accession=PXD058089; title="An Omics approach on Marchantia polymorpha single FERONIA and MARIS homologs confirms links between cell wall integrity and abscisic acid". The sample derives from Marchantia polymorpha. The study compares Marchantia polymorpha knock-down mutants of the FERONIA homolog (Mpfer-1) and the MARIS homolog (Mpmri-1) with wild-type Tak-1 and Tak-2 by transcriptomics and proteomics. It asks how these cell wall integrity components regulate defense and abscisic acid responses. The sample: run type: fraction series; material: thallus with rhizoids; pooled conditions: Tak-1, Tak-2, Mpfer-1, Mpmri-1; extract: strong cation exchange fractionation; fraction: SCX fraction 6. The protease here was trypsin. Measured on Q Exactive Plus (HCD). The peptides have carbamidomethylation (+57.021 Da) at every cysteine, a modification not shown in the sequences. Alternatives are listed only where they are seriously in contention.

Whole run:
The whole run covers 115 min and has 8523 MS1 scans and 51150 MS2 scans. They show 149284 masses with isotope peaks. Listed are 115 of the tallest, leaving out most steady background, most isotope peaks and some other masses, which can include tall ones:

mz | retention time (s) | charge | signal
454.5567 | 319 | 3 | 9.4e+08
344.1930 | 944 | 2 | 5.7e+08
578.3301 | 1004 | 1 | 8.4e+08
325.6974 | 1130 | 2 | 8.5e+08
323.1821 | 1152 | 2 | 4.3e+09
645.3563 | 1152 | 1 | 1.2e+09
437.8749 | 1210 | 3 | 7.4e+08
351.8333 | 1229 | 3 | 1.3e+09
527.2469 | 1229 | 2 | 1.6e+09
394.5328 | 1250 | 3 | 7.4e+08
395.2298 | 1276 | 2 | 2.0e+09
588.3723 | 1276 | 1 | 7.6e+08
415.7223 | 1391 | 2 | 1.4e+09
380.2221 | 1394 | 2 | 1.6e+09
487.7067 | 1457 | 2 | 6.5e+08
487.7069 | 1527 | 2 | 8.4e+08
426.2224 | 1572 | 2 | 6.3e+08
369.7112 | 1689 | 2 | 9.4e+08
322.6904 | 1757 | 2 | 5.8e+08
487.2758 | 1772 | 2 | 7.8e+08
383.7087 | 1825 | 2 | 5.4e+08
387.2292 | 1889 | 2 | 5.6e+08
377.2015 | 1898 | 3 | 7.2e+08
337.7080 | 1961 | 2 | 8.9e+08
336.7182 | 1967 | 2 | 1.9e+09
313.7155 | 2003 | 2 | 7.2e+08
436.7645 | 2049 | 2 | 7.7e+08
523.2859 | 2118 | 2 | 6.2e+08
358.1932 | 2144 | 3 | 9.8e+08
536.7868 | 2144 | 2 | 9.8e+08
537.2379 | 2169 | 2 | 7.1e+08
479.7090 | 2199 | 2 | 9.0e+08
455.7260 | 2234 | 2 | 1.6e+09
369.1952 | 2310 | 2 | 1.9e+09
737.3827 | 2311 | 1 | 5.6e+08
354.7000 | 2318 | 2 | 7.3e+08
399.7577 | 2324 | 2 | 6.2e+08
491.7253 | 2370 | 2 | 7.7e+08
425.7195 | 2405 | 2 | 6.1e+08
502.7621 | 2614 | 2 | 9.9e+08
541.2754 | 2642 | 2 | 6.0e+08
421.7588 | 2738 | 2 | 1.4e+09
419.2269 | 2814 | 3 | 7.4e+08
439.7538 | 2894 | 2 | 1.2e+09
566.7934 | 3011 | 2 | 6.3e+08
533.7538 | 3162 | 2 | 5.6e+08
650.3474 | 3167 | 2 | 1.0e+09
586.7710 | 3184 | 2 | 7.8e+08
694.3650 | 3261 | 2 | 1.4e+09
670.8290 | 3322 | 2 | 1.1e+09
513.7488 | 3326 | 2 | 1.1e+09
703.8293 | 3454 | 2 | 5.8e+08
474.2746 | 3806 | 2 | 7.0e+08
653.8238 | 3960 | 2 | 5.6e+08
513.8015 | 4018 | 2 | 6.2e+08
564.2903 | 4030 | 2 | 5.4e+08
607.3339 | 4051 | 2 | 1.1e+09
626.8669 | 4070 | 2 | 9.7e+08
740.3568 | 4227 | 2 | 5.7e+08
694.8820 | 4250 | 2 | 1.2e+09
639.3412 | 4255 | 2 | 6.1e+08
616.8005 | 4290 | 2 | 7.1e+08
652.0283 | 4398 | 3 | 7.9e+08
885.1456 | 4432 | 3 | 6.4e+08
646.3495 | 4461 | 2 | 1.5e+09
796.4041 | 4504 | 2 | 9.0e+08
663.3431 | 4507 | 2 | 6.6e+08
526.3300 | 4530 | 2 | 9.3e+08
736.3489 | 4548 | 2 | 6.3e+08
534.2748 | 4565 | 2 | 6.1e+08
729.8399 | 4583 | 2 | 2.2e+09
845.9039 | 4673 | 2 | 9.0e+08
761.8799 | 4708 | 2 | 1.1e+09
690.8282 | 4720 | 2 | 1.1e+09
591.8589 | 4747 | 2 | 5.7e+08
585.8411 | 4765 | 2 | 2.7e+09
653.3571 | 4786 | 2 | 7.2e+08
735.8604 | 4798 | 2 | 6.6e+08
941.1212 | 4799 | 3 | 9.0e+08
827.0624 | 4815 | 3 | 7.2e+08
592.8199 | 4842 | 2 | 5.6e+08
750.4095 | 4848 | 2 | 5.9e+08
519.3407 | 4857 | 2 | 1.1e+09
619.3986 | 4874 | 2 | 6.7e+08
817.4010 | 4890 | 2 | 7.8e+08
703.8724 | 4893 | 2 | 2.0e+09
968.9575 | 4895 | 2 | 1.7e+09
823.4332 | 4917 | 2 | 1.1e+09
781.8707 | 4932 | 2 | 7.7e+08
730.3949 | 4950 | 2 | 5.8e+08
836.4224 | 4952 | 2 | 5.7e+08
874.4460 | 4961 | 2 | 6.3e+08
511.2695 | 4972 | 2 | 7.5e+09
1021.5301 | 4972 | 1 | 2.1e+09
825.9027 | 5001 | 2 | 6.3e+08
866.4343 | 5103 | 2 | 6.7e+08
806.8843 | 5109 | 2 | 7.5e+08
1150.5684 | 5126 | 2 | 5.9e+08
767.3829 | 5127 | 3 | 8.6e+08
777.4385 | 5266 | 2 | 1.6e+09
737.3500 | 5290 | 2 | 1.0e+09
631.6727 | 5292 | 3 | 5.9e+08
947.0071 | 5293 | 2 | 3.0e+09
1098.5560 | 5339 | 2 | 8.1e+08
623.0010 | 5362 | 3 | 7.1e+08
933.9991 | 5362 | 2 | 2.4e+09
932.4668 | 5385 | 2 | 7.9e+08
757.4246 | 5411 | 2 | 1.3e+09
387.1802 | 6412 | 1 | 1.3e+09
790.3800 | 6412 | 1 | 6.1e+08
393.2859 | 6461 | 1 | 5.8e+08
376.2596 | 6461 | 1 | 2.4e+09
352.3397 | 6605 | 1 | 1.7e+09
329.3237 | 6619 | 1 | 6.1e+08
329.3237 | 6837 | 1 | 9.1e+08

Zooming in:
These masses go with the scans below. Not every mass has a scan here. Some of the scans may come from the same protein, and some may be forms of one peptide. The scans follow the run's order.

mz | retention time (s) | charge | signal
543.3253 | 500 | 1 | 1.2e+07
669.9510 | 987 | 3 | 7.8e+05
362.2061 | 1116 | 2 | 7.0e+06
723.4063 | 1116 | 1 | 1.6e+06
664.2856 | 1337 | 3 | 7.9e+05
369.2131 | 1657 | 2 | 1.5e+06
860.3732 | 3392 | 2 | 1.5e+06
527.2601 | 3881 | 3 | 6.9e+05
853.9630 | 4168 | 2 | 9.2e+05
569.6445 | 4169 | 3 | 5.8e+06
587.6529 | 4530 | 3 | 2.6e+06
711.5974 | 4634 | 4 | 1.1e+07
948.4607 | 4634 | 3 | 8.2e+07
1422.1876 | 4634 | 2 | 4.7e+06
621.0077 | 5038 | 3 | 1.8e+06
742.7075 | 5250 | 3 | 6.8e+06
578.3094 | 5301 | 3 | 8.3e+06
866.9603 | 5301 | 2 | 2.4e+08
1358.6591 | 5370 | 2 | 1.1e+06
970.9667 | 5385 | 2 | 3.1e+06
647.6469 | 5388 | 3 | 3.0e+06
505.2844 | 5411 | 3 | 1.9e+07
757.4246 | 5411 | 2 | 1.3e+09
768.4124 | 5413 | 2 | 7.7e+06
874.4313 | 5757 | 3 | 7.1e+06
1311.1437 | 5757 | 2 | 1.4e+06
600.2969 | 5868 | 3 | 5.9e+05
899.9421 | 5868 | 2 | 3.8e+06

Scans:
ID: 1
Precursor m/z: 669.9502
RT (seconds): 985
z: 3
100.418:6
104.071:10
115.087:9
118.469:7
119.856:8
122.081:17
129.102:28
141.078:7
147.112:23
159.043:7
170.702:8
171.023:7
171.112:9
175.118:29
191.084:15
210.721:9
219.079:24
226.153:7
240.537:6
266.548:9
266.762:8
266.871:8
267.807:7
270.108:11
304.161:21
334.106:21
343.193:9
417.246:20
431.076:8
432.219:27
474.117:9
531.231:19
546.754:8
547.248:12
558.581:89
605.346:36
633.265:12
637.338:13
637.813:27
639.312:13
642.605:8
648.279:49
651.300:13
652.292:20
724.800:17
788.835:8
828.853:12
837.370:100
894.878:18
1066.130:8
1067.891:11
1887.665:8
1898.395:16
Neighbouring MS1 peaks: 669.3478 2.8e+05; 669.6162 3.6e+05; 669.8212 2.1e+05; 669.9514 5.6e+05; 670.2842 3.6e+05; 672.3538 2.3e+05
Assigned peaks: 175.12 = y1, 191.08 = a2, 219.08 = b2, 270.11 = b3-CH4SO, 304.16 = y2, 334.11 = b3, 432.22 = y4, 531.23 = y9++, 547.25 = y5, 558.58 = y14+++, 648.28 = p-CH4SO+++, 724.80 = y12++, 788.84 = y13++, 828.85 = y14-NH3++, 837.37 = y14++, 894.88 = y15++
Candidates, best first: {"M(ox)ADPKEEEQRDDDAGER with an M+1 precursor": 0.99}

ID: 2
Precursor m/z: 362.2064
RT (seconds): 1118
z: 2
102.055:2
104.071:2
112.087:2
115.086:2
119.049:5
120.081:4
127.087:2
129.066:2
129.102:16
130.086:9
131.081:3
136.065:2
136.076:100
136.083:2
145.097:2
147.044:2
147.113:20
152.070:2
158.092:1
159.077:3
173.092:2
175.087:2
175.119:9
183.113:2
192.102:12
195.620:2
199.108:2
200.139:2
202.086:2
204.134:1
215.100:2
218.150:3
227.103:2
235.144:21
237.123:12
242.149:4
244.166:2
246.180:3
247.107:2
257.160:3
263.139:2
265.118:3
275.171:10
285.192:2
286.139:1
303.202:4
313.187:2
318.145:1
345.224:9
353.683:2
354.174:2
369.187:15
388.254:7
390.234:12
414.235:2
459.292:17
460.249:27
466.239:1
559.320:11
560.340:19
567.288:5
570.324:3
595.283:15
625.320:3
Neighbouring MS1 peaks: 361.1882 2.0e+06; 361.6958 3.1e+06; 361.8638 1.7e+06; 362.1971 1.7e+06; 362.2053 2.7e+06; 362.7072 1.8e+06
Assigned peaks: 129.07 = internal GA, 129.10 = y1-H2O, 130.09 = y1-NH3, 136.08 = immonium Y, 145.10 = internal TA-CO, 147.11 = y1, 173.09 = internal TA, 200.14 = y2-H2O, 218.15 = y2, 237.12 = a2, 242.15 = internal ALG, 247.11 = b2-H2O, 257.16 = y3-H2O, 265.12 = b2, 275.17 = y3, 313.19 = internal ALGA, 318.15 = b3-H2O, 388.25 = y4, 459.29 = y5, 560.34 = y6
Candidates, best first: {"YTALGAK": 0.98}

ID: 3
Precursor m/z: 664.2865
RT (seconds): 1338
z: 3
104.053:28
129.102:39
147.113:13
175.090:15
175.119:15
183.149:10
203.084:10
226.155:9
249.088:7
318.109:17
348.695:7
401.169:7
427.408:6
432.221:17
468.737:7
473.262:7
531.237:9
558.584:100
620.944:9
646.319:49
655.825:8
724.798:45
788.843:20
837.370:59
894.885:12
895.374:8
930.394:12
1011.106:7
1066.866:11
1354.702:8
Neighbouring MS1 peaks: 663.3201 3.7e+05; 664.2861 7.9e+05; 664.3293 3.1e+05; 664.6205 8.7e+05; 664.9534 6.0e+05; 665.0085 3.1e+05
Assigned peaks: 104.05 = immonium M, 175.09 = a2, 175.12 = y1, 203.08 = b2, 226.16 = internal PK, 318.11 = b3, 401.17 = b7++, 432.22 = y4, 531.24 = y9++, 558.58 = y14+++, 724.80 = y12++, 788.84 = y13++, 837.37 = y14++, 894.89 = y15++, 930.39 = b8
Candidates, best first: {"MADPKEEEQRDDDAGER": 0.99}

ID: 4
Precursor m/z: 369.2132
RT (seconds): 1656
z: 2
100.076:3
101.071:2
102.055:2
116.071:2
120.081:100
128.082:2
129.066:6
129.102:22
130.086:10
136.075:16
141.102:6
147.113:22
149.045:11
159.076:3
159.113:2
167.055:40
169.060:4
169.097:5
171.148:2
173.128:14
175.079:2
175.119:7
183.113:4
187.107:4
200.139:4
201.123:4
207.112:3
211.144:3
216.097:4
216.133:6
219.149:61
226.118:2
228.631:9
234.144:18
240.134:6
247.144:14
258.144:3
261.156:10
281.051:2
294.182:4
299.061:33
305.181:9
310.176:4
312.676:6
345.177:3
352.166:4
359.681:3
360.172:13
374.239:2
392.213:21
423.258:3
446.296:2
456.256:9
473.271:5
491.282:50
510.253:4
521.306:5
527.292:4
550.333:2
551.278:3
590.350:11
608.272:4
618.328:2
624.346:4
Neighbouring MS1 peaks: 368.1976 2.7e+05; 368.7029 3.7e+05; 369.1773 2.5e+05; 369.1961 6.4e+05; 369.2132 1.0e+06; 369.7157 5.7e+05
Assigned peaks: 120.08 = immonium F, 129.10 = y1-H2O, 130.09 = y1-NH3, 147.11 = y1, 159.08 = internal SA, 159.11 = internal VS-CO, 169.10 = internal VS-H2O, 187.11 = internal VS, 216.13 = y2-H2O, 219.15 = a2, 234.14 = y2, 240.13 = internal VSA-H2O, 247.14 = b2, 258.14 = internal VSA, 305.18 = y3, 345.18 = internal VSAS, 392.21 = y4, 473.27 = y5-H2O, 491.28 = y5, 590.35 = y6
Candidates, best first: {"FVVSASK": 0.99}

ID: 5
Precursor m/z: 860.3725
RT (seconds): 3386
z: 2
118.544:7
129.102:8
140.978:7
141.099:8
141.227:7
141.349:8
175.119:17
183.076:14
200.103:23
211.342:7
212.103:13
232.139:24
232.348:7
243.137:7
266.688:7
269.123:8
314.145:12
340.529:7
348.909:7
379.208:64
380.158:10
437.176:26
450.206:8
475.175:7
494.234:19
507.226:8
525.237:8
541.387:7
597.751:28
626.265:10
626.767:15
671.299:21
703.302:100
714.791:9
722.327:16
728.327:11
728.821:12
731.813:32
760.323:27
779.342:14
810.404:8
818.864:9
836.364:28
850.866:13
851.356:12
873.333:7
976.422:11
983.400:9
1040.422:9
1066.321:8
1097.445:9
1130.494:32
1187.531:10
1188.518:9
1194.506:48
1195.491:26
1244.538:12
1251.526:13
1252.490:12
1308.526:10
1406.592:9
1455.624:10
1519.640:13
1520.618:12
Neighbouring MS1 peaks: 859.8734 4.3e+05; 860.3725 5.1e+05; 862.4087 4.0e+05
Assigned peaks: 175.12 = y1, 183.08 = b2-NH3, 200.10 = b2, 212.10 = internal GGP, 232.14 = y2, 269.12 = internal GGPG, 314.15 = b4, 379.21 = y3, 450.21 = b6-H2O, 494.23 = y4, 507.23 = b7-H2O, 525.24 = b7, 597.75 = y12++, 626.27 = y13++, 626.77 = y13++ isotope, 671.30 = y15-CH4SO++, 703.30 = y15++, 722.33 = y6, 728.33 = y17-CH4SO++, 731.81 = y16++, 760.32 = y17++, 779.34 = y7, 836.36 = y8, 850.87 = p-H2O++, 851.36 = p-NH3++, 976.42 = y10-CH4SO, 983.40 = y9, 1040.42 = y10, 1097.45 = y11, 1130.49 = y12-CH4SO, 1194.51 = y12, 1244.54 = y14-CH4SO, 1251.53 = y13, 1519.64 = y17
Candidates, best first: {"AQGGPGGPGGM(ox)GGPMDFGR with an M+1 precursor": 0.99}

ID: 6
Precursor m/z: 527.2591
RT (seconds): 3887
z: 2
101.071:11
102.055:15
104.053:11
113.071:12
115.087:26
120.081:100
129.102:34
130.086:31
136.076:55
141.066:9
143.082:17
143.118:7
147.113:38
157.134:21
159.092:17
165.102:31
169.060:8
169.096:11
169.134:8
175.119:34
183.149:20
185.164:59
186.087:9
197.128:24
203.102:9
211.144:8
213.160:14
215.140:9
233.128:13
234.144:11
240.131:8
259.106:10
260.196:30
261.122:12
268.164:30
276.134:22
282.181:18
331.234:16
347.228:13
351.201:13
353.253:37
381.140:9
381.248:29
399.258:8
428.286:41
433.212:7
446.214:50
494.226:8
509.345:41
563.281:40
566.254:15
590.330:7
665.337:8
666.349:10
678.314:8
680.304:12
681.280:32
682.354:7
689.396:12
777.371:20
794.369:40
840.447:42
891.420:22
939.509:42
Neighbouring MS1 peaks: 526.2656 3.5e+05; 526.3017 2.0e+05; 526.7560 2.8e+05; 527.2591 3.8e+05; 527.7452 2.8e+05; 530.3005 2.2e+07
Assigned peaks: none
Candidates, best first: no reliable match

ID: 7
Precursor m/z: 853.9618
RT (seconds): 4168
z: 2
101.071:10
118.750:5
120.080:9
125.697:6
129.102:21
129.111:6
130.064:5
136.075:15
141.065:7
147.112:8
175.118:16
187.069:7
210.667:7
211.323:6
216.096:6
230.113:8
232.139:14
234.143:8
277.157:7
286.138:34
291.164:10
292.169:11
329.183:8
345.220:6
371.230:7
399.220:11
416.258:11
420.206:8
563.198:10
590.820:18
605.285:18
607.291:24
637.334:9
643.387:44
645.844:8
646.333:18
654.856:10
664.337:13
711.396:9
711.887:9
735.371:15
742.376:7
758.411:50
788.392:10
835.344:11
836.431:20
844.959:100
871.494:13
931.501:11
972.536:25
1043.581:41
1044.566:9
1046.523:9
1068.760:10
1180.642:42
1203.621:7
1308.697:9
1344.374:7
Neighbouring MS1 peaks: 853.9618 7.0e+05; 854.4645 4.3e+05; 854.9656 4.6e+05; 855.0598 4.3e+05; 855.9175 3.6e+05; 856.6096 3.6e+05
Assigned peaks: 101.07 = immonium Q, 129.11 = immonium R, 175.12 = y1, 187.07 = b2, 232.14 = y2, 286.14 = b3, 345.22 = y3, 371.23 = a4, 399.22 = b4, 416.26 = y4, 590.82 = y11++, 637.33 = b12-H2O++, 643.39 = y6, 645.84 = y12-H2O++, 646.33 = b12++, 654.86 = y12++, 664.34 = b6, 711.40 = y13++, 735.37 = b7, 758.41 = y7, 836.43 = b8, 844.96 = p-H2O++, 871.49 = y8, 931.50 = b9-H2O, 972.54 = y9, 1043.58 = y10, 1046.52 = b10-H2O, 1180.64 = y11, 1308.70 = y12
Candidates, best first: {"EGVIQHATIN(deam)NLAIGR": 0.98}

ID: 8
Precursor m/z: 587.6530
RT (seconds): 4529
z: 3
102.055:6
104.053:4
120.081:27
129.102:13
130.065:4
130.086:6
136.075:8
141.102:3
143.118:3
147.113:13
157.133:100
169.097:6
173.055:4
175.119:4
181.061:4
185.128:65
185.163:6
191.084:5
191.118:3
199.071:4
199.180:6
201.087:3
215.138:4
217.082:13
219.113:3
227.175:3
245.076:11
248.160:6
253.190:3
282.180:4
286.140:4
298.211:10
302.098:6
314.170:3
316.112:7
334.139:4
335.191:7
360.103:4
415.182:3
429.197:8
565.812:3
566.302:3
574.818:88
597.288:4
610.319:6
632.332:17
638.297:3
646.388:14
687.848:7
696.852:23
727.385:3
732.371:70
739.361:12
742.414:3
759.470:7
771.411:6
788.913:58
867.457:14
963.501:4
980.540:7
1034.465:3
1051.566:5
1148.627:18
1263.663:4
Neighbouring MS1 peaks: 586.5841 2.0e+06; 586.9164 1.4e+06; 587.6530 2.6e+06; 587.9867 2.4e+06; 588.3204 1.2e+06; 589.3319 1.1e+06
Assigned peaks: 102.06 = immonium E, 120.08 = immonium F, 129.10 = y1-H2O, 130.09 = y1-NH3, 141.10 = internal PA-CO, 147.11 = y1, 157.13 = a2, 169.10 = internal PA, 185.13 = b2, 199.18 = internal LL-CO, 201.09 = internal AE, 217.08 = internal ED-CO, 227.18 = internal LL, 245.08 = internal ED, 248.16 = y2, 282.18 = internal PAL, 298.21 = b3, 314.17 = internal LAE, 316.11 = internal AED, 335.19 = y3, 429.20 = internal LAED, 565.81 = y10-H2O++, 566.30 = y10-NH3++, 574.82 = y10++, 610.32 = y5, 632.33 = y11++, 687.85 = y12-H2O++, 696.85 = y12++, 732.37 = y13++, 739.36 = y6, 788.91 = y14++, 867.46 = y7, 980.54 = y8, 1148.63 = y10, 1263.66 = y11
Candidates, best first: {"ALLAEDPALKEFQSTK": 0.99}

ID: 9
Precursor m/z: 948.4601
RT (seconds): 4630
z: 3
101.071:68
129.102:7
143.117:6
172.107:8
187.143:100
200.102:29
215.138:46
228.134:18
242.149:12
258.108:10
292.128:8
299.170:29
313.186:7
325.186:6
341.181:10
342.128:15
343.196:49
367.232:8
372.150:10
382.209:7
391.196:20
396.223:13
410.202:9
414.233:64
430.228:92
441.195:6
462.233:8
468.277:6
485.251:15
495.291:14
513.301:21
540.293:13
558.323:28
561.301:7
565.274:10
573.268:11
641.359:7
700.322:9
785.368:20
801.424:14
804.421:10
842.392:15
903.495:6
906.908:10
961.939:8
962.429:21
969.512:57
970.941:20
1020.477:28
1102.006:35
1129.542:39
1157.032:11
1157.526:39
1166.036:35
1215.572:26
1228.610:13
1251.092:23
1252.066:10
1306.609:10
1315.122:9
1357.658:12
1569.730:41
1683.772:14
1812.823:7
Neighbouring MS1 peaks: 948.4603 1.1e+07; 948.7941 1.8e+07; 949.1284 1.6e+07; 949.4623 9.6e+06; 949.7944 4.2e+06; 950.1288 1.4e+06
Assigned peaks: 101.07 = immonium Q, 129.10 = y1-H2O, 172.11 = internal QA-CO, 187.14 = a2, 200.10 = internal QA, 215.14 = b2, 228.13 = internal VQ, 242.15 = internal LQ, 258.11 = internal QE, 292.13 = internal QY, 299.17 = internal QAV, 313.19 = internal LQA, 325.19 = b3-H2O, 342.13 = internal PDE, 343.20 = b3, 372.15 = internal QEN, 391.20 = internal VQY, 396.22 = b4-H2O, 414.23 = b4, 430.23 = y4, 441.20 = internal PDEV, 462.23 = internal AVQY, 495.29 = b5-H2O, 513.30 = b5, 540.29 = internal PAGWK, 558.32 = y5, 565.27 = y10++, 641.36 = b6, 785.37 = y14++, 801.42 = y7, 804.42 = b7, 842.39 = y15++, 903.50 = b8, 906.91 = y16++, 961.94 = y17-H2O++, 962.43 = y17-NH3++, 969.51 = y9, 970.94 = y17++, 1020.48 = y18++, 1102.01 = y19++, 1129.54 = y10, 1157.03 = y20-H2O++, 1157.53 = y20-NH3++, 1166.04 = y20++, 1215.57 = y21++, 1228.61 = y11, 1251.09 = y22++, 1306.61 = y23-NH3++, 1315.12 = y23++, 1357.66 = y12, 1569.73 = y14, 1683.77 = y15, 1812.82 = y16
Candidates, best first: {"TLQAVQYVQENPDEVCPAGWKPGEK": 0.99}

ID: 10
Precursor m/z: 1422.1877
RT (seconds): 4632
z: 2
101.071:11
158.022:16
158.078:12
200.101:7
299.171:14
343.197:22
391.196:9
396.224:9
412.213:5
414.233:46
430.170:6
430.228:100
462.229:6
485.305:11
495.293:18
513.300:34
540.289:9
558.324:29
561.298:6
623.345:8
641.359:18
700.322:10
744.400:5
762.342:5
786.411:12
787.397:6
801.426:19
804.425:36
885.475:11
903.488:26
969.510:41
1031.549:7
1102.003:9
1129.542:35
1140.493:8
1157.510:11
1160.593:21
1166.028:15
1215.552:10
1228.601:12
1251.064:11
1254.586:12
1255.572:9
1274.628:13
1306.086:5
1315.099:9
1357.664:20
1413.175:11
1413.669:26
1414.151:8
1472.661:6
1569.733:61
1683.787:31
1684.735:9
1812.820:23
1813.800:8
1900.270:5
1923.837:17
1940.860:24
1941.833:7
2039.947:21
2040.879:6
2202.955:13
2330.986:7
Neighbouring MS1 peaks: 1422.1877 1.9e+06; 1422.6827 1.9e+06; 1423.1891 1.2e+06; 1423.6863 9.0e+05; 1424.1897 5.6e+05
Same neutral mass as scan 9, at another charge and at about the same time. The peaks in common include that scan's y12, y14, y15, y16, y19++, y20++, y21++ and y23++.
Assigned peaks: 101.07 = immonium Q, 200.10 = internal QA, 299.17 = internal QAV, 343.20 = b3, 391.20 = internal VQY, 396.22 = b4-H2O, 412.21 = y4-H2O, 414.23 = b4, 430.23 = y4, 485.31 = a5, 495.29 = b5-H2O, 513.30 = b5, 540.29 = internal PAGWK, 558.32 = y5, 623.35 = b6-H2O, 641.36 = b6, 744.40 = y6, 786.41 = b7-H2O, 787.40 = b7-NH3, 801.43 = y7, 804.43 = b7, 885.48 = b8-H2O, 903.49 = b8, 969.51 = y9, 1031.55 = b9, 1102.00 = y19++, 1129.54 = y10, 1157.51 = y20-NH3++, 1160.59 = b10, 1166.03 = y20++, 1215.55 = y21++, 1228.60 = y11, 1274.63 = b11, 1315.10 = y23++, 1357.66 = y12, 1413.18 = p-H2O++, 1413.67 = p-NH3++, 1472.66 = y13, 1569.73 = y14, 1683.79 = y15, 1812.82 = y16, 1923.84 = y17-NH3, 1940.86 = y17, 2039.95 = y18
Candidates, best first: {"TLQAVQYVQENPDEVCPAGWKPGEK": 0.99}

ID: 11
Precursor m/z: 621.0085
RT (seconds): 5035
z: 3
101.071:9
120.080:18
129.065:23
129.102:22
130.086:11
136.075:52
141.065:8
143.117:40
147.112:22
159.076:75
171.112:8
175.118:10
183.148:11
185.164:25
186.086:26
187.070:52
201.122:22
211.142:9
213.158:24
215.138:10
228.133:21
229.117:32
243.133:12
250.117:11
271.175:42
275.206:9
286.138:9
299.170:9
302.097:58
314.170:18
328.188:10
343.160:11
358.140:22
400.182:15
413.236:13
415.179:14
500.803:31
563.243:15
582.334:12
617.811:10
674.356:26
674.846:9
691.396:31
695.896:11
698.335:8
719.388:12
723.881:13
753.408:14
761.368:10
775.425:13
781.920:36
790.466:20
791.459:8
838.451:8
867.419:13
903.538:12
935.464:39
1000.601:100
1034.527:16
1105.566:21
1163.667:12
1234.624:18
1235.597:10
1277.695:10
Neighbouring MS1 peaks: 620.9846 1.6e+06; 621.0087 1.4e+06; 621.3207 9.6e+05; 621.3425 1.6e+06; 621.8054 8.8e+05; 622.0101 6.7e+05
Assigned peaks: 101.07 = a2, 129.07 = b2, 129.10 = y1-H2O, 130.09 = y1-NH3, 136.08 = immonium Y, 147.11 = y1, 186.09 = b3, 228.13 = internal GGL, 271.18 = a4, 275.21 = y2, 286.14 = internal LGD, 299.17 = b4, 343.16 = internal DLN, 400.18 = internal GDLN, 500.80 = y9++, 582.33 = y10++, 691.40 = y6, 695.90 = y12++, 698.34 = b8, 753.41 = y13++, 781.92 = y14++, 790.47 = y7, 838.45 = y15++, 903.54 = y8, 1000.60 = y9, 1163.67 = y10, 1277.70 = y11
Candidates, best first: {"AGGLGDLNYPLVSDLTKK": 0.99}

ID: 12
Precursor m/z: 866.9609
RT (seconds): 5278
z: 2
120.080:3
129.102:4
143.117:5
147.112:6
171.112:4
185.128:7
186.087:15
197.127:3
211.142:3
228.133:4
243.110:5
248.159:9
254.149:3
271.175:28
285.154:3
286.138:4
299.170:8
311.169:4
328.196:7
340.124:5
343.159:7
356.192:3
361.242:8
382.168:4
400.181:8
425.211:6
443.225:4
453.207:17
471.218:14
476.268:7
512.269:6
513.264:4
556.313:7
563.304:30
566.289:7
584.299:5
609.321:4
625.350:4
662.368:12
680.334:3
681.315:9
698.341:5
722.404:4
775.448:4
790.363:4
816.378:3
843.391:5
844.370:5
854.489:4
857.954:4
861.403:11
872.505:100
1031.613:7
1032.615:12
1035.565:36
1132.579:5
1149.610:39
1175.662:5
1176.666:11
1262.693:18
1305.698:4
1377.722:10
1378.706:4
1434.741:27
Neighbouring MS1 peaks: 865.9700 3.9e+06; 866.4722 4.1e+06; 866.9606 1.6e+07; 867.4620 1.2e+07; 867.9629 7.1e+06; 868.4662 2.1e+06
Relative to scan 11, the neutral mass is about 128.10 Da lighter. Shared peaks include scan 11's b3, b4, b8 and y1. Moved by the same mass: that scan's y6 to 563.30 (y5 here), y7 to 662.37 (y6 here), y8 to 775.45 (y7 here), y9 to 872.51 (y8 here), y10 to 1035.57 (y9 here).
Assigned peaks: 129.10 = y1-H2O, 143.12 = internal GL-CO, 147.11 = y1, 171.11 = internal GL, 186.09 = b3, 211.14 = internal PL, 228.13 = internal LN, 248.16 = y2, 271.18 = a4, 285.15 = internal GGLG, 286.14 = internal LGD, 299.17 = b4, 328.20 = a5, 343.16 = internal DLN, 356.19 = b5, 361.24 = y3, 400.18 = internal GDLN, 443.23 = a6, 453.21 = b6-H2O, 471.22 = b6, 476.27 = y4, 512.27 = internal PLVSD, 563.30 = y5, 566.29 = b7-H2O, 584.30 = b7, 625.35 = internal PLVSDL, 662.37 = y6, 680.33 = b8-H2O, 681.32 = b8-NH3, 698.34 = b8, 775.45 = y7, 843.39 = b9-H2O, 854.49 = y8-H2O, 857.95 = p-H2O++, 861.40 = b9, 872.51 = y8, 1035.57 = y9, 1132.58 = y10-NH3, 1149.61 = y10, 1262.69 = y11, 1377.72 = y12, 1434.74 = y13
Candidates, best first: {"AGGLGDLNYPLVSDLTK": 0.99}

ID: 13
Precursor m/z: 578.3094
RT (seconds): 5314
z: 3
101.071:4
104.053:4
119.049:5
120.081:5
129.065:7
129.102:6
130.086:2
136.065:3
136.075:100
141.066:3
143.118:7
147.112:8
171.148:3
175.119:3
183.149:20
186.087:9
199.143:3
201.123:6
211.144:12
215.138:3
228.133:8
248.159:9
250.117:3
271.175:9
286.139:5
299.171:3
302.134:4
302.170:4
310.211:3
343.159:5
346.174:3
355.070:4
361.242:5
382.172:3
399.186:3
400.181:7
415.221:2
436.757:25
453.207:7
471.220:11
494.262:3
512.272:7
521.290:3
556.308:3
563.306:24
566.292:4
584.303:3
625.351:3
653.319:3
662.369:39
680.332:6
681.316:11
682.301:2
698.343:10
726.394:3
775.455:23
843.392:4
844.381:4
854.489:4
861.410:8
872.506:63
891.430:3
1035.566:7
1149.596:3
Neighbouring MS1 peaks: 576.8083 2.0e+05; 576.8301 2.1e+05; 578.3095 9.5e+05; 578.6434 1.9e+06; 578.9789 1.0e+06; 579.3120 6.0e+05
Same neutral mass as scan 12, at another charge. Recurring here: that scan's y1, y2, y3, y5, y6, y7, y8 and y9.
Assigned peaks: 101.07 = a2, 129.07 = b2, 129.10 = y1-H2O, 130.09 = y1-NH3, 136.08 = immonium Y, 147.11 = y1, 183.15 = internal PL-CO, 186.09 = b3, 211.14 = internal PL, 215.14 = internal LT, 228.13 = internal LN, 248.16 = y2, 271.18 = a4, 286.14 = internal LGD, 299.17 = b4, 302.13 = internal VSD, 310.21 = internal PLV, 343.16 = internal DLN, 361.24 = y3, 400.18 = internal GDLN, 415.22 = internal LVSD, 436.76 = y8++, 453.21 = b6-H2O, 471.22 = b6, 512.27 = internal PLVSD, 556.31 = a7, 563.31 = y5, 566.29 = b7-H2O, 584.30 = b7, 625.35 = internal PLVSDL, 662.37 = y6, 680.33 = b8-H2O, 681.32 = b8-NH3, 698.34 = b8, 775.46 = y7, 843.39 = b9-H2O, 844.38 = b9-NH3, 854.49 = y8-H2O, 861.41 = b9, 872.51 = y8, 1035.57 = y9
Candidates, best first: {"AGGLGDLNYPLVSDLTK": 0.99}

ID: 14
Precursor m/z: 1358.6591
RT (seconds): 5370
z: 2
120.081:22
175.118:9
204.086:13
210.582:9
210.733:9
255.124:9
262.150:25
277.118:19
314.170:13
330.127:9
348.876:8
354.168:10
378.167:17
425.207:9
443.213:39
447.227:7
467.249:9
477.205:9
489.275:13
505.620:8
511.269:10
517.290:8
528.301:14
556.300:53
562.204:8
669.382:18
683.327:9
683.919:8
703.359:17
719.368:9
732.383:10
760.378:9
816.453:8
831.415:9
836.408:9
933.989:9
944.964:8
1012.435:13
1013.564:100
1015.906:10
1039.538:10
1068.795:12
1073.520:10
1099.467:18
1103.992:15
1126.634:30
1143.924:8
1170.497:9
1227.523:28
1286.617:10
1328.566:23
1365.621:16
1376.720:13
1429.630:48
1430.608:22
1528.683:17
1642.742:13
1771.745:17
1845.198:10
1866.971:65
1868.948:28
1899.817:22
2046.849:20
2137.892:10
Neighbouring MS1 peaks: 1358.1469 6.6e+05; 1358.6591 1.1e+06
Assigned peaks: 120.08 = immonium F, 175.12 = y1, 262.15 = y2, 314.17 = b3, 330.13 = internal AEE, 425.21 = b4-H2O, 443.21 = b4, 489.28 = y4, 528.30 = a5, 556.30 = b5, 669.38 = b6, 816.45 = b7, 1012.44 = y8, 1099.47 = y9, 1227.52 = y11, 1328.57 = y12, 1429.63 = y13, 1528.68 = y14, 1642.74 = y15, 1899.82 = y18
Candidates, best first: {"IAEELIFGAENVTTGASNDFM(ox)QVSR with an M+1 precursor": 0.90}

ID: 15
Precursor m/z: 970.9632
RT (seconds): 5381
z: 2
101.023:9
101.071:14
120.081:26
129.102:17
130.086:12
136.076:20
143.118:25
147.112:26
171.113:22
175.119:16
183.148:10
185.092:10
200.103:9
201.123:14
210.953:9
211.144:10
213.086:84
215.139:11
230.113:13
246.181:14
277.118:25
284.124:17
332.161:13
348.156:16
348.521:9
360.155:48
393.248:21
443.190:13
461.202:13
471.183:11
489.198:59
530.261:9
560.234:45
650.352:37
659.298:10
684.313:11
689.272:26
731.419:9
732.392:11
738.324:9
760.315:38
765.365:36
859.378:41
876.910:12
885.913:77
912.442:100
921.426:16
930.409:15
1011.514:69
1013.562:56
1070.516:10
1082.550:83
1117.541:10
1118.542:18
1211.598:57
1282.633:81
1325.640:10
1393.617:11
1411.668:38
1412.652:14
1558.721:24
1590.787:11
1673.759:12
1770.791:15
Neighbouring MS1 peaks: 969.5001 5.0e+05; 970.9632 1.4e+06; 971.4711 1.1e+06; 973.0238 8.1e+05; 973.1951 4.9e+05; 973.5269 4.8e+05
Assigned peaks: 101.07 = immonium Q, 120.08 = immonium F, 129.10 = y1-H2O, 130.09 = y1-NH3, 143.12 = a2, 147.11 = y1, 171.11 = b2, 185.09 = internal PD-CO, 213.09 = internal PD, 246.18 = y2, 277.12 = internal FE, 284.12 = internal APD, 348.16 = internal FEA, 360.16 = internal PDF, 393.25 = y3, 489.20 = internal PDFE, 530.26 = b5, 560.23 = internal PDFEA, 650.35 = y5, 659.30 = b6, 689.27 = internal PDFEAE, 765.37 = y6, 859.38 = b8, 876.91 = y15-H2O++, 885.91 = y15++, 912.44 = y7, 921.43 = y16++, 930.41 = b9, 1011.51 = y8, 1082.55 = y9, 1211.60 = y10, 1282.63 = y11, 1411.67 = y12, 1558.72 = y13, 1673.76 = y14, 1770.79 = y15
Candidates, best first: {"VAPDFEAEAVFDQEFVK": 0.99}

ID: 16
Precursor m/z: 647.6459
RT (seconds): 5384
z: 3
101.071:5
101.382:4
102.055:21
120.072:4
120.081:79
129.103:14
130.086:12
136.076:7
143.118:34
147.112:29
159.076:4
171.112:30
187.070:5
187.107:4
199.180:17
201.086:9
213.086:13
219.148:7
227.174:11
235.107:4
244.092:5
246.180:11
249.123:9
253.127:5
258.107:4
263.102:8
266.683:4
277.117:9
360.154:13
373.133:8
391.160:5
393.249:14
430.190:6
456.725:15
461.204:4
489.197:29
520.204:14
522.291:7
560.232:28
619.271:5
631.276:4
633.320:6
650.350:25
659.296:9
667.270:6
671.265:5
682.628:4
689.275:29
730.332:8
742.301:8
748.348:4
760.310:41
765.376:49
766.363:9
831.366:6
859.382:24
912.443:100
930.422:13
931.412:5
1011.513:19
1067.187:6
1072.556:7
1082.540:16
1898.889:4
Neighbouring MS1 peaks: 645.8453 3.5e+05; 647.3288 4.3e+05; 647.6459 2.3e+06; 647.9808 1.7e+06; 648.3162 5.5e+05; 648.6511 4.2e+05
The same neutral mass as scan 15, in a different charge state and at about the same time. The peaks in common include that scan's y1, y2, y3, y5, y6, y7, y8 and y9.
Assigned peaks: 101.07 = immonium Q, 102.06 = immonium E, 120.08 = immonium F, 129.10 = y1-H2O, 130.09 = y1-NH3, 143.12 = a2, 147.11 = y1, 171.11 = b2, 201.09 = internal EA, 213.09 = internal PD, 235.11 = internal DF-CO, 244.09 = internal DQ, 246.18 = y2, 249.12 = internal FE-CO, 258.11 = internal QE, 263.10 = internal DF, 277.12 = internal FE, 360.15 = internal PDF, 373.13 = internal DQE, 391.16 = internal FDQ, 393.25 = y3, 456.73 = y7++, 489.20 = internal PDFE, 520.20 = internal FDQE, 522.29 = y4, 560.23 = internal PDFEA, 633.32 = y5-NH3, 650.35 = y5, 659.30 = b6, 689.28 = internal PDFEAE, 730.33 = b7, 748.35 = y6-NH3, 765.38 = y6, 859.38 = b8, 912.44 = y7, 930.42 = b9, 1011.51 = y8, 1082.54 = y9
Candidates, best first: {"VAPDFEAEAVFDQEFVK": 0.99}

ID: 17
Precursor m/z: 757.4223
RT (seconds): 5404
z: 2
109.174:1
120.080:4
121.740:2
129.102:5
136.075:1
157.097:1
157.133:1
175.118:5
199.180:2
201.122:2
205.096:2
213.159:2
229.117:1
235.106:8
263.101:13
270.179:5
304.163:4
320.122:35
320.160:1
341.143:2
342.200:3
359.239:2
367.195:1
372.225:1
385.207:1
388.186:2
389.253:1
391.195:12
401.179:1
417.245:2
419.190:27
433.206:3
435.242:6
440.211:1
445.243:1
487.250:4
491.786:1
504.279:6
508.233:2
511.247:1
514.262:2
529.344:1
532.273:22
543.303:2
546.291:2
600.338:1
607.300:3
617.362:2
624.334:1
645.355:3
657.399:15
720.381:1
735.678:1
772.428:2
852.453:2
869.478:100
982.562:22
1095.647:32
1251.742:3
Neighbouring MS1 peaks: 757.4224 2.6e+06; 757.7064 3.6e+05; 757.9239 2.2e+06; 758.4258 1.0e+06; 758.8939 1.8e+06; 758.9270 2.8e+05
Assigned peaks: 120.08 = immonium F, 129.10 = internal GV-CO, 157.10 = internal GV, 175.12 = y1, 205.10 = internal FG, 213.16 = internal VL, 235.11 = a2, 263.10 = b2, 270.18 = internal GVL, 304.16 = internal FGV, 320.12 = b3, 341.14 = internal PDQ, 359.24 = y3, 391.20 = a4, 401.18 = b4-H2O, 417.25 = internal FGVL, 419.19 = b4, 435.24 = y8++, 491.79 = y9++, 504.28 = a5, 511.25 = internal PDQGI, 514.26 = b5-H2O, 529.34 = y5, 532.27 = b5, 617.36 = y12-H2O++, 645.36 = b6, 657.40 = y6, 772.43 = y7, 852.45 = y8-NH3, 869.48 = y8, 982.56 = y9, 1095.65 = y10, 1251.74 = y12
Candidates, best first: {"DFGVLIPDQGIALR": 0.99}

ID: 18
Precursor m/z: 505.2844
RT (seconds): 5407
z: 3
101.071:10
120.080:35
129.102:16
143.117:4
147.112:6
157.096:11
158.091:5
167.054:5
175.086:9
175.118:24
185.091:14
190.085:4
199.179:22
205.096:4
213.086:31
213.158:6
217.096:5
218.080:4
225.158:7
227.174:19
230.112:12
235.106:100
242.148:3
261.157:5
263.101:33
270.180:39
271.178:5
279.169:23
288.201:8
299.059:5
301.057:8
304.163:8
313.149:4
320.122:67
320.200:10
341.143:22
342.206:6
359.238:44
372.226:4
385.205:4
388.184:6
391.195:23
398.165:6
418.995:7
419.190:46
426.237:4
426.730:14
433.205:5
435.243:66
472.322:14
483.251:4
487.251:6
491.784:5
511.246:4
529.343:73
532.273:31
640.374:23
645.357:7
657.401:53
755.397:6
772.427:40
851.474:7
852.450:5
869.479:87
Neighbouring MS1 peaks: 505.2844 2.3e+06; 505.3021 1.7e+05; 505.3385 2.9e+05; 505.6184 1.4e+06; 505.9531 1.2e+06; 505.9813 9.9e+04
Same neutral mass as scan 17, at another charge and at about the same time. The peaks in common include scan 17's y1, y3, y5, y6, y7, y8, y8++ and y9++.
Assigned peaks: 101.07 = immonium Q, 120.08 = immonium F, 129.10 = internal GV-CO, 157.10 = internal GV, 158.09 = y1-NH3, 175.12 = y1, 185.09 = internal PD-CO, 199.18 = internal LI-CO, 205.10 = internal FG, 213.09 = internal PD, 213.16 = internal VL, 227.17 = internal LI, 235.11 = a2, 242.15 = internal GIA, 263.10 = b2, 270.18 = internal GVL, 271.18 = y2-NH3, 288.20 = y2, 304.16 = internal FGV, 320.12 = b3, 341.14 = internal PDQ, 359.24 = y3, 391.20 = a4, 398.17 = internal PDQG, 419.19 = b4, 426.24 = y8-H2O++, 426.73 = y8-NH3++, 435.24 = y8++, 472.32 = y4, 491.78 = y9++, 511.25 = internal PDQGI, 529.34 = y5, 532.27 = b5, 640.37 = y6-NH3, 645.36 = b6, 657.40 = y6, 755.40 = y7-NH3, 772.43 = y7, 851.47 = y8-H2O, 852.45 = y8-NH3, 869.48 = y8
Candidates, best first: {"DFGVLIPDQGIALR": 0.99}

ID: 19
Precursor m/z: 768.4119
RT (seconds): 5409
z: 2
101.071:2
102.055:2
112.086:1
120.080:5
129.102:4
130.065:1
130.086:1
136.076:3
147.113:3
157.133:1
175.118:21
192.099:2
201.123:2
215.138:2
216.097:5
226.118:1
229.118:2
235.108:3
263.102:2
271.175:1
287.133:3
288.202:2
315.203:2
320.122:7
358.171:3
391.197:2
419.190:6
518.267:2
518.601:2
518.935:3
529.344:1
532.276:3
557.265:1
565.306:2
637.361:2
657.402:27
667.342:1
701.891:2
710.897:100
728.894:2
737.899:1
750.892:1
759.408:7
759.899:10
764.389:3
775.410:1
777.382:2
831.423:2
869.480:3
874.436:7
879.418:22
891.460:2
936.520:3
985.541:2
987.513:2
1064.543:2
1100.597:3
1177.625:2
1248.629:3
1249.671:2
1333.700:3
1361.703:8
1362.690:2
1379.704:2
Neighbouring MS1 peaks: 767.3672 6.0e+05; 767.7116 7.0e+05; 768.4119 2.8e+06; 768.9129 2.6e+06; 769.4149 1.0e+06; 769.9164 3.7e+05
Assigned peaks: none
Candidates, best first: not identified

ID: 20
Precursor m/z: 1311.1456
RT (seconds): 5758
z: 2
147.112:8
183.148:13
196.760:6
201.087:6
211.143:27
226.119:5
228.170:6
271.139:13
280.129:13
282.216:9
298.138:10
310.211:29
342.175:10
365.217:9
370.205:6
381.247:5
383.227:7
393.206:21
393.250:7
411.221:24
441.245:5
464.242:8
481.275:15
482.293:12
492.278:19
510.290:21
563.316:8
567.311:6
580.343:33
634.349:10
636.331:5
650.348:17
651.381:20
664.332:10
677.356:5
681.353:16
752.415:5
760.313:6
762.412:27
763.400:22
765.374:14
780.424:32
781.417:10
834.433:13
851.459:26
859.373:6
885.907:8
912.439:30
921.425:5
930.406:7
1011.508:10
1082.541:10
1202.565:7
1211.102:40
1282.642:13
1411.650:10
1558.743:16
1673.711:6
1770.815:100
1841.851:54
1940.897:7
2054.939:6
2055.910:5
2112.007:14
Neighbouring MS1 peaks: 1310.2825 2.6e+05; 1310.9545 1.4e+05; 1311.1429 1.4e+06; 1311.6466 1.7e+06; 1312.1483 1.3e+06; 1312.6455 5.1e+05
Against scan 16, this peptide measures about 680.36 Da heavier. Recurring here: that scan's y1, y3, y5, y6, y7, y8 and y9. Moved by the same mass: scan 16's b2 to 851.46 (b9 here).
Assigned peaks: 147.11 = y1, 183.15 = internal PL-CO, 201.09 = b2, 211.14 = internal PL, 228.17 = y2-H2O, 271.14 = internal VGN, 280.13 = b3-H2O, 298.14 = b3, 310.21 = internal PLV, 342.18 = internal GNVA, 370.21 = internal VGNV, 381.25 = internal APLV, 383.23 = a4, 393.21 = b4-H2O, 393.25 = y3, 411.22 = b4, 481.28 = internal PLVGN, 482.29 = a5, 492.28 = b5-H2O, 510.29 = b5, 567.31 = b6, 580.34 = internal PLVGNV, 650.35 = y5, 664.33 = b7-NH3, 681.35 = b7, 762.41 = b8-H2O, 763.40 = b8-NH3, 765.37 = y6, 780.42 = b8, 834.43 = b9-NH3, 851.46 = b9, 885.91 = y15++, 912.44 = y7, 921.43 = y16++, 1011.51 = y8, 1082.54 = y9, 1211.10 = y22++, 1282.64 = y11, 1411.65 = y12, 1558.74 = y13, 1770.82 = y15, 1841.85 = y16, 1940.90 = y17, 2054.94 = y18, 2112.01 = y19
Candidates, best first: {"EAPLVGNVAPDFEAEAVFDQEFVK": 0.99}

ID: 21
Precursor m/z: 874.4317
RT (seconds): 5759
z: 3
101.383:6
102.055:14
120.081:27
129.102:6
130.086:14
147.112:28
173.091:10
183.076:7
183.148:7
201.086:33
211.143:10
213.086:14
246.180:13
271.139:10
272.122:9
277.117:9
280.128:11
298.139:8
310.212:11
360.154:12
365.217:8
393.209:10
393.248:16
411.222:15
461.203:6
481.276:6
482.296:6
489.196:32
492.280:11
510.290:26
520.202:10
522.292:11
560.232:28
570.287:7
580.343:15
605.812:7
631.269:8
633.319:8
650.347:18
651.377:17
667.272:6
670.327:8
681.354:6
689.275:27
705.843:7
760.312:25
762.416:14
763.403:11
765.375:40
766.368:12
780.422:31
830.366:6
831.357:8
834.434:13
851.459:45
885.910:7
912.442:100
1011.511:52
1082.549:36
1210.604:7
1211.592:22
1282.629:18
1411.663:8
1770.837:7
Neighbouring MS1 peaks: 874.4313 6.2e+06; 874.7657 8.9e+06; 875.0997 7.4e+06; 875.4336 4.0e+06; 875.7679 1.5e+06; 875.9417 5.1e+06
Same neutral mass as scan 20, at another charge and at about the same time. Shared peaks include that scan's y5, y6, y7, y8, y9, y11, y12 and y15++.
Assigned peaks: 102.06 = a1, 120.08 = immonium F, 129.10 = y1-H2O, 130.09 = y1-NH3, 147.11 = y1, 173.09 = a2, 183.08 = b2-H2O, 183.15 = internal PL-CO, 201.09 = b2, 211.14 = internal PL, 213.09 = internal PD, 246.18 = y2, 271.14 = internal VGN, 272.12 = internal AEA, 277.12 = internal FE, 280.13 = b3-H2O, 298.14 = b3, 310.21 = internal PLV, 360.15 = internal PDF, 393.21 = b4-H2O, 393.25 = y3, 411.22 = b4, 481.28 = internal PLVGN, 482.30 = a5, 489.20 = internal PDFE, 492.28 = b5-H2O, 510.29 = b5, 520.20 = internal FDQE, 522.29 = y4, 560.23 = internal PDFEA, 580.34 = internal PLVGNV, 633.32 = y5-NH3, 650.35 = y5, 681.35 = b7, 689.28 = internal PDFEAE, 762.42 = b8-H2O, 763.40 = b8-NH3, 765.38 = y6, 780.42 = b8, 834.43 = b9-NH3, 851.46 = b9, 885.91 = y15++, 912.44 = y7, 1011.51 = y8, 1082.55 = y9, 1210.60 = b12, 1211.59 = y10, 1282.63 = y11, 1411.66 = y12
Candidates, best first: {"EAPLVGNVAPDFEAEAVFDQEFVK": 0.99}

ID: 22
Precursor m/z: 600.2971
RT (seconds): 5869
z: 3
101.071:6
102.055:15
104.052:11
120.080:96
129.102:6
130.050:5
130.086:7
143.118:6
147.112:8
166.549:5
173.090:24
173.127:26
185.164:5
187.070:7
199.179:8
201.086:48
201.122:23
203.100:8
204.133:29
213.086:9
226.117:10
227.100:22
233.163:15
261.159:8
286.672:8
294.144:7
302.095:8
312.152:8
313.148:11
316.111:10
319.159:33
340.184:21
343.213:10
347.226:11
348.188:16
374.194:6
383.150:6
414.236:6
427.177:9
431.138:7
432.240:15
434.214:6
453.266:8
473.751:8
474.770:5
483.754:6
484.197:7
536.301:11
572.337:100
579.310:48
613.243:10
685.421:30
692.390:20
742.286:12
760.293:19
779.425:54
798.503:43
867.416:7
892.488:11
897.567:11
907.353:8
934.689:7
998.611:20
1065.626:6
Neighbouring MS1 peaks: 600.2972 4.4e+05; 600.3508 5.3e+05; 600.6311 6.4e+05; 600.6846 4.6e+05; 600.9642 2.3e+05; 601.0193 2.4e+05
Assigned peaks: 102.06 = a1, 120.08 = immonium F, 129.10 = y1-H2O, 130.09 = y1-NH3, 147.11 = y1, 173.13 = internal TV-CO, 187.07 = internal GE, 201.12 = internal TV, 203.10 = a2, 204.13 = y2, 213.09 = b2-H2O, 233.16 = internal FL-CO, 261.16 = internal FL, 302.10 = internal DGE, 312.15 = b3-H2O, 316.11 = internal GEE, 319.16 = y3, 348.19 = internal FLS, 414.24 = y4-H2O, 427.18 = b4-H2O, 431.14 = internal DGEE, 432.24 = y4, 484.20 = b5-H2O, 579.31 = y5, 613.24 = b6-H2O, 692.39 = y6, 742.29 = b7-H2O, 760.29 = b7, 779.43 = y7, 907.35 = b8
Candidates, best first: {"ETVDGEEFLSLFIDGK": 0.99}

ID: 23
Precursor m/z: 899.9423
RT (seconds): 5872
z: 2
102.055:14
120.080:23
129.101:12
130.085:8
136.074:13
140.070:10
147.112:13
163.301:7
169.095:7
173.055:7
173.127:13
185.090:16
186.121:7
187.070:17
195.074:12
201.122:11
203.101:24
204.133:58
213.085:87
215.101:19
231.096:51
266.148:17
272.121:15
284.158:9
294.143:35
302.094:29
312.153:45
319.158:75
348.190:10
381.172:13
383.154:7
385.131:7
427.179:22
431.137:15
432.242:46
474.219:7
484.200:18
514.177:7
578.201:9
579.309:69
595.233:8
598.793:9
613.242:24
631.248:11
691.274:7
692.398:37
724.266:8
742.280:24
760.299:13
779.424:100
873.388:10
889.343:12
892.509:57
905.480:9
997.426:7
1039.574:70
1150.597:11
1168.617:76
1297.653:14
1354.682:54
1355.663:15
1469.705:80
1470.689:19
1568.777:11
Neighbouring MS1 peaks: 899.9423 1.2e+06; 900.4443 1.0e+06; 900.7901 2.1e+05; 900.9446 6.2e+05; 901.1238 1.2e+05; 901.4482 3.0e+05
The same neutral mass as scan 22, at another charge and at about the same time. Shared peaks include that scan's b7, y1, y2, y3, y4, y5, y6 and y7.
Assigned peaks: 102.06 = a1, 120.08 = immonium F, 129.10 = y1-H2O, 130.09 = y1-NH3, 147.11 = y1, 173.06 = internal DG, 173.13 = internal TV-CO, 186.12 = y2-H2O, 187.07 = internal GE, 201.12 = internal TV, 203.10 = a2, 204.13 = y2, 213.09 = b2-H2O, 215.10 = internal VD, 231.10 = b2, 272.12 = internal VDG, 302.09 = internal DGE, 312.15 = b3-H2O, 319.16 = y3, 348.19 = internal FLS, 427.18 = b4-H2O, 431.14 = internal DGEE, 432.24 = y4, 484.20 = b5-H2O, 579.31 = y5, 613.24 = b6-H2O, 631.25 = b6, 692.40 = y6, 742.28 = b7-H2O, 760.30 = b7, 779.42 = y7, 889.34 = b8-H2O, 892.51 = y8, 1039.57 = y9, 1150.60 = y10-H2O, 1168.62 = y10, 1297.65 = y11, 1354.68 = y12, 1469.71 = y13, 1568.78 = y14
Candidates, best first: {"ETVDGEEFLSLFIDGK": 0.99}

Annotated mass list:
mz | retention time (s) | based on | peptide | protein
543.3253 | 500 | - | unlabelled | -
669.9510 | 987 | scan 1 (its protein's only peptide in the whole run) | M(ox)ADPKEEEQRDDDAGER with an M+1 precursor | MI domain-containing protein (A0A176VIT2) (rests on one peptide)
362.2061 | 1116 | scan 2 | YTALGAK | AAA+ ATPase domain-containing protein (A0A176WQF9)
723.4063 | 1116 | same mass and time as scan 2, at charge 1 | YTALGAK | AAA+ ATPase domain-containing protein (A0A176WQF9)
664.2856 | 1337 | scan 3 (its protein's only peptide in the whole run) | MADPKEEEQRDDDAGER | MI domain-containing protein (A0A176VIT2) (rests on one peptide)
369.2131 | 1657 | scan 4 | FVVSASK | thioredoxin-dependent peroxiredoxin (A0A176WJS1)
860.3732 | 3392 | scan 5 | AQGGPGGPGGM(ox)GGPMDFGR with an M+1 precursor | a variant or close relative of AAA+ ATPase domain-containing protein (A0A176WQF9)
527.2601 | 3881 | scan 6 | unlabelled | -
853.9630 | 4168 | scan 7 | EGVIQHATIN(deam)NLAIGR | thioredoxin-dependent peroxiredoxin (A0A176WJS1)
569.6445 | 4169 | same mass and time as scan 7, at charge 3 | EGVIQHATIN(deam)NLAIGR | thioredoxin-dependent peroxiredoxin (A0A176WJS1)
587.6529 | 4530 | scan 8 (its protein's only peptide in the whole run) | ALLAEDPALKEFQSTK | Uncharacterized protein (A0A176VG82) (rests on one peptide)
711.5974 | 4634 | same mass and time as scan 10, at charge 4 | TLQAVQYVQENPDEVCPAGWKPGEK | thioredoxin-dependent peroxiredoxin (A0A176WJS1)
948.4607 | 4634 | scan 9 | TLQAVQYVQENPDEVCPAGWKPGEK | thioredoxin-dependent peroxiredoxin (A0A176WJS1)
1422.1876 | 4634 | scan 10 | TLQAVQYVQENPDEVCPAGWKPGEK | thioredoxin-dependent peroxiredoxin (A0A176WJS1)
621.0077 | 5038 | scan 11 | AGGLGDLNYPLVSDLTKK | thioredoxin-dependent peroxiredoxin (A0A176WJS1)
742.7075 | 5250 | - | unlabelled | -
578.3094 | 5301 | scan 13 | AGGLGDLNYPLVSDLTK | thioredoxin-dependent peroxiredoxin (A0A176WJS1)
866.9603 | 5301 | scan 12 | AGGLGDLNYPLVSDLTK | thioredoxin-dependent peroxiredoxin (A0A176WJS1)
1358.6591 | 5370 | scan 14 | IAEELIFGAENVTTGASNDFM(ox)QVSR with an M+1 precursor | AAA+ ATPase domain-containing protein (A0A176WQF9)
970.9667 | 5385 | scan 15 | VAPDFEAEAVFDQEFVK | thioredoxin-dependent peroxiredoxin (A0A176WJS1)
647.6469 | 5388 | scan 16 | VAPDFEAEAVFDQEFVK | thioredoxin-dependent peroxiredoxin (A0A176WJS1)
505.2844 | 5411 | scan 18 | DFGVLIPDQGIALR | thioredoxin-dependent peroxiredoxin (A0A176WJS1)
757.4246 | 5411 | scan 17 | DFGVLIPDQGIALR | thioredoxin-dependent peroxiredoxin (A0A176WJS1)
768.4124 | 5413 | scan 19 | unlabelled | -
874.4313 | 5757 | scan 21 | EAPLVGNVAPDFEAEAVFDQEFVK | thioredoxin-dependent peroxiredoxin (A0A176WJS1)
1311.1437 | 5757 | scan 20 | EAPLVGNVAPDFEAEAVFDQEFVK | thioredoxin-dependent peroxiredoxin (A0A176WJS1)
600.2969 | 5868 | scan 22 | ETVDGEEFLSLFIDGK | AAA+ ATPase domain-containing protein (A0A176WQF9)
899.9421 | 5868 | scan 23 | ETVDGEEFLSLFIDGK | AAA+ ATPase domain-containing protein (A0A176WQF9)

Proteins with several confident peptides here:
- Scans 2, 5, 14, 22 and 23: 4 peptides of AAA+ ATPase domain-containing protein (AXG93_2528s1390, A0A176WQF9) or of its close relatives.
- Scans 4, 7, 9, 10, 11, 12, 13, 15, 16, 17, 18, 20 and 21: 8 peptides of thioredoxin-dependent peroxiredoxin (AXG93_3822s1160, A0A176WJS1). These scans cover residues 73-103, 170-187, 191-204, 212-227 and 235-259 of its 275 residues.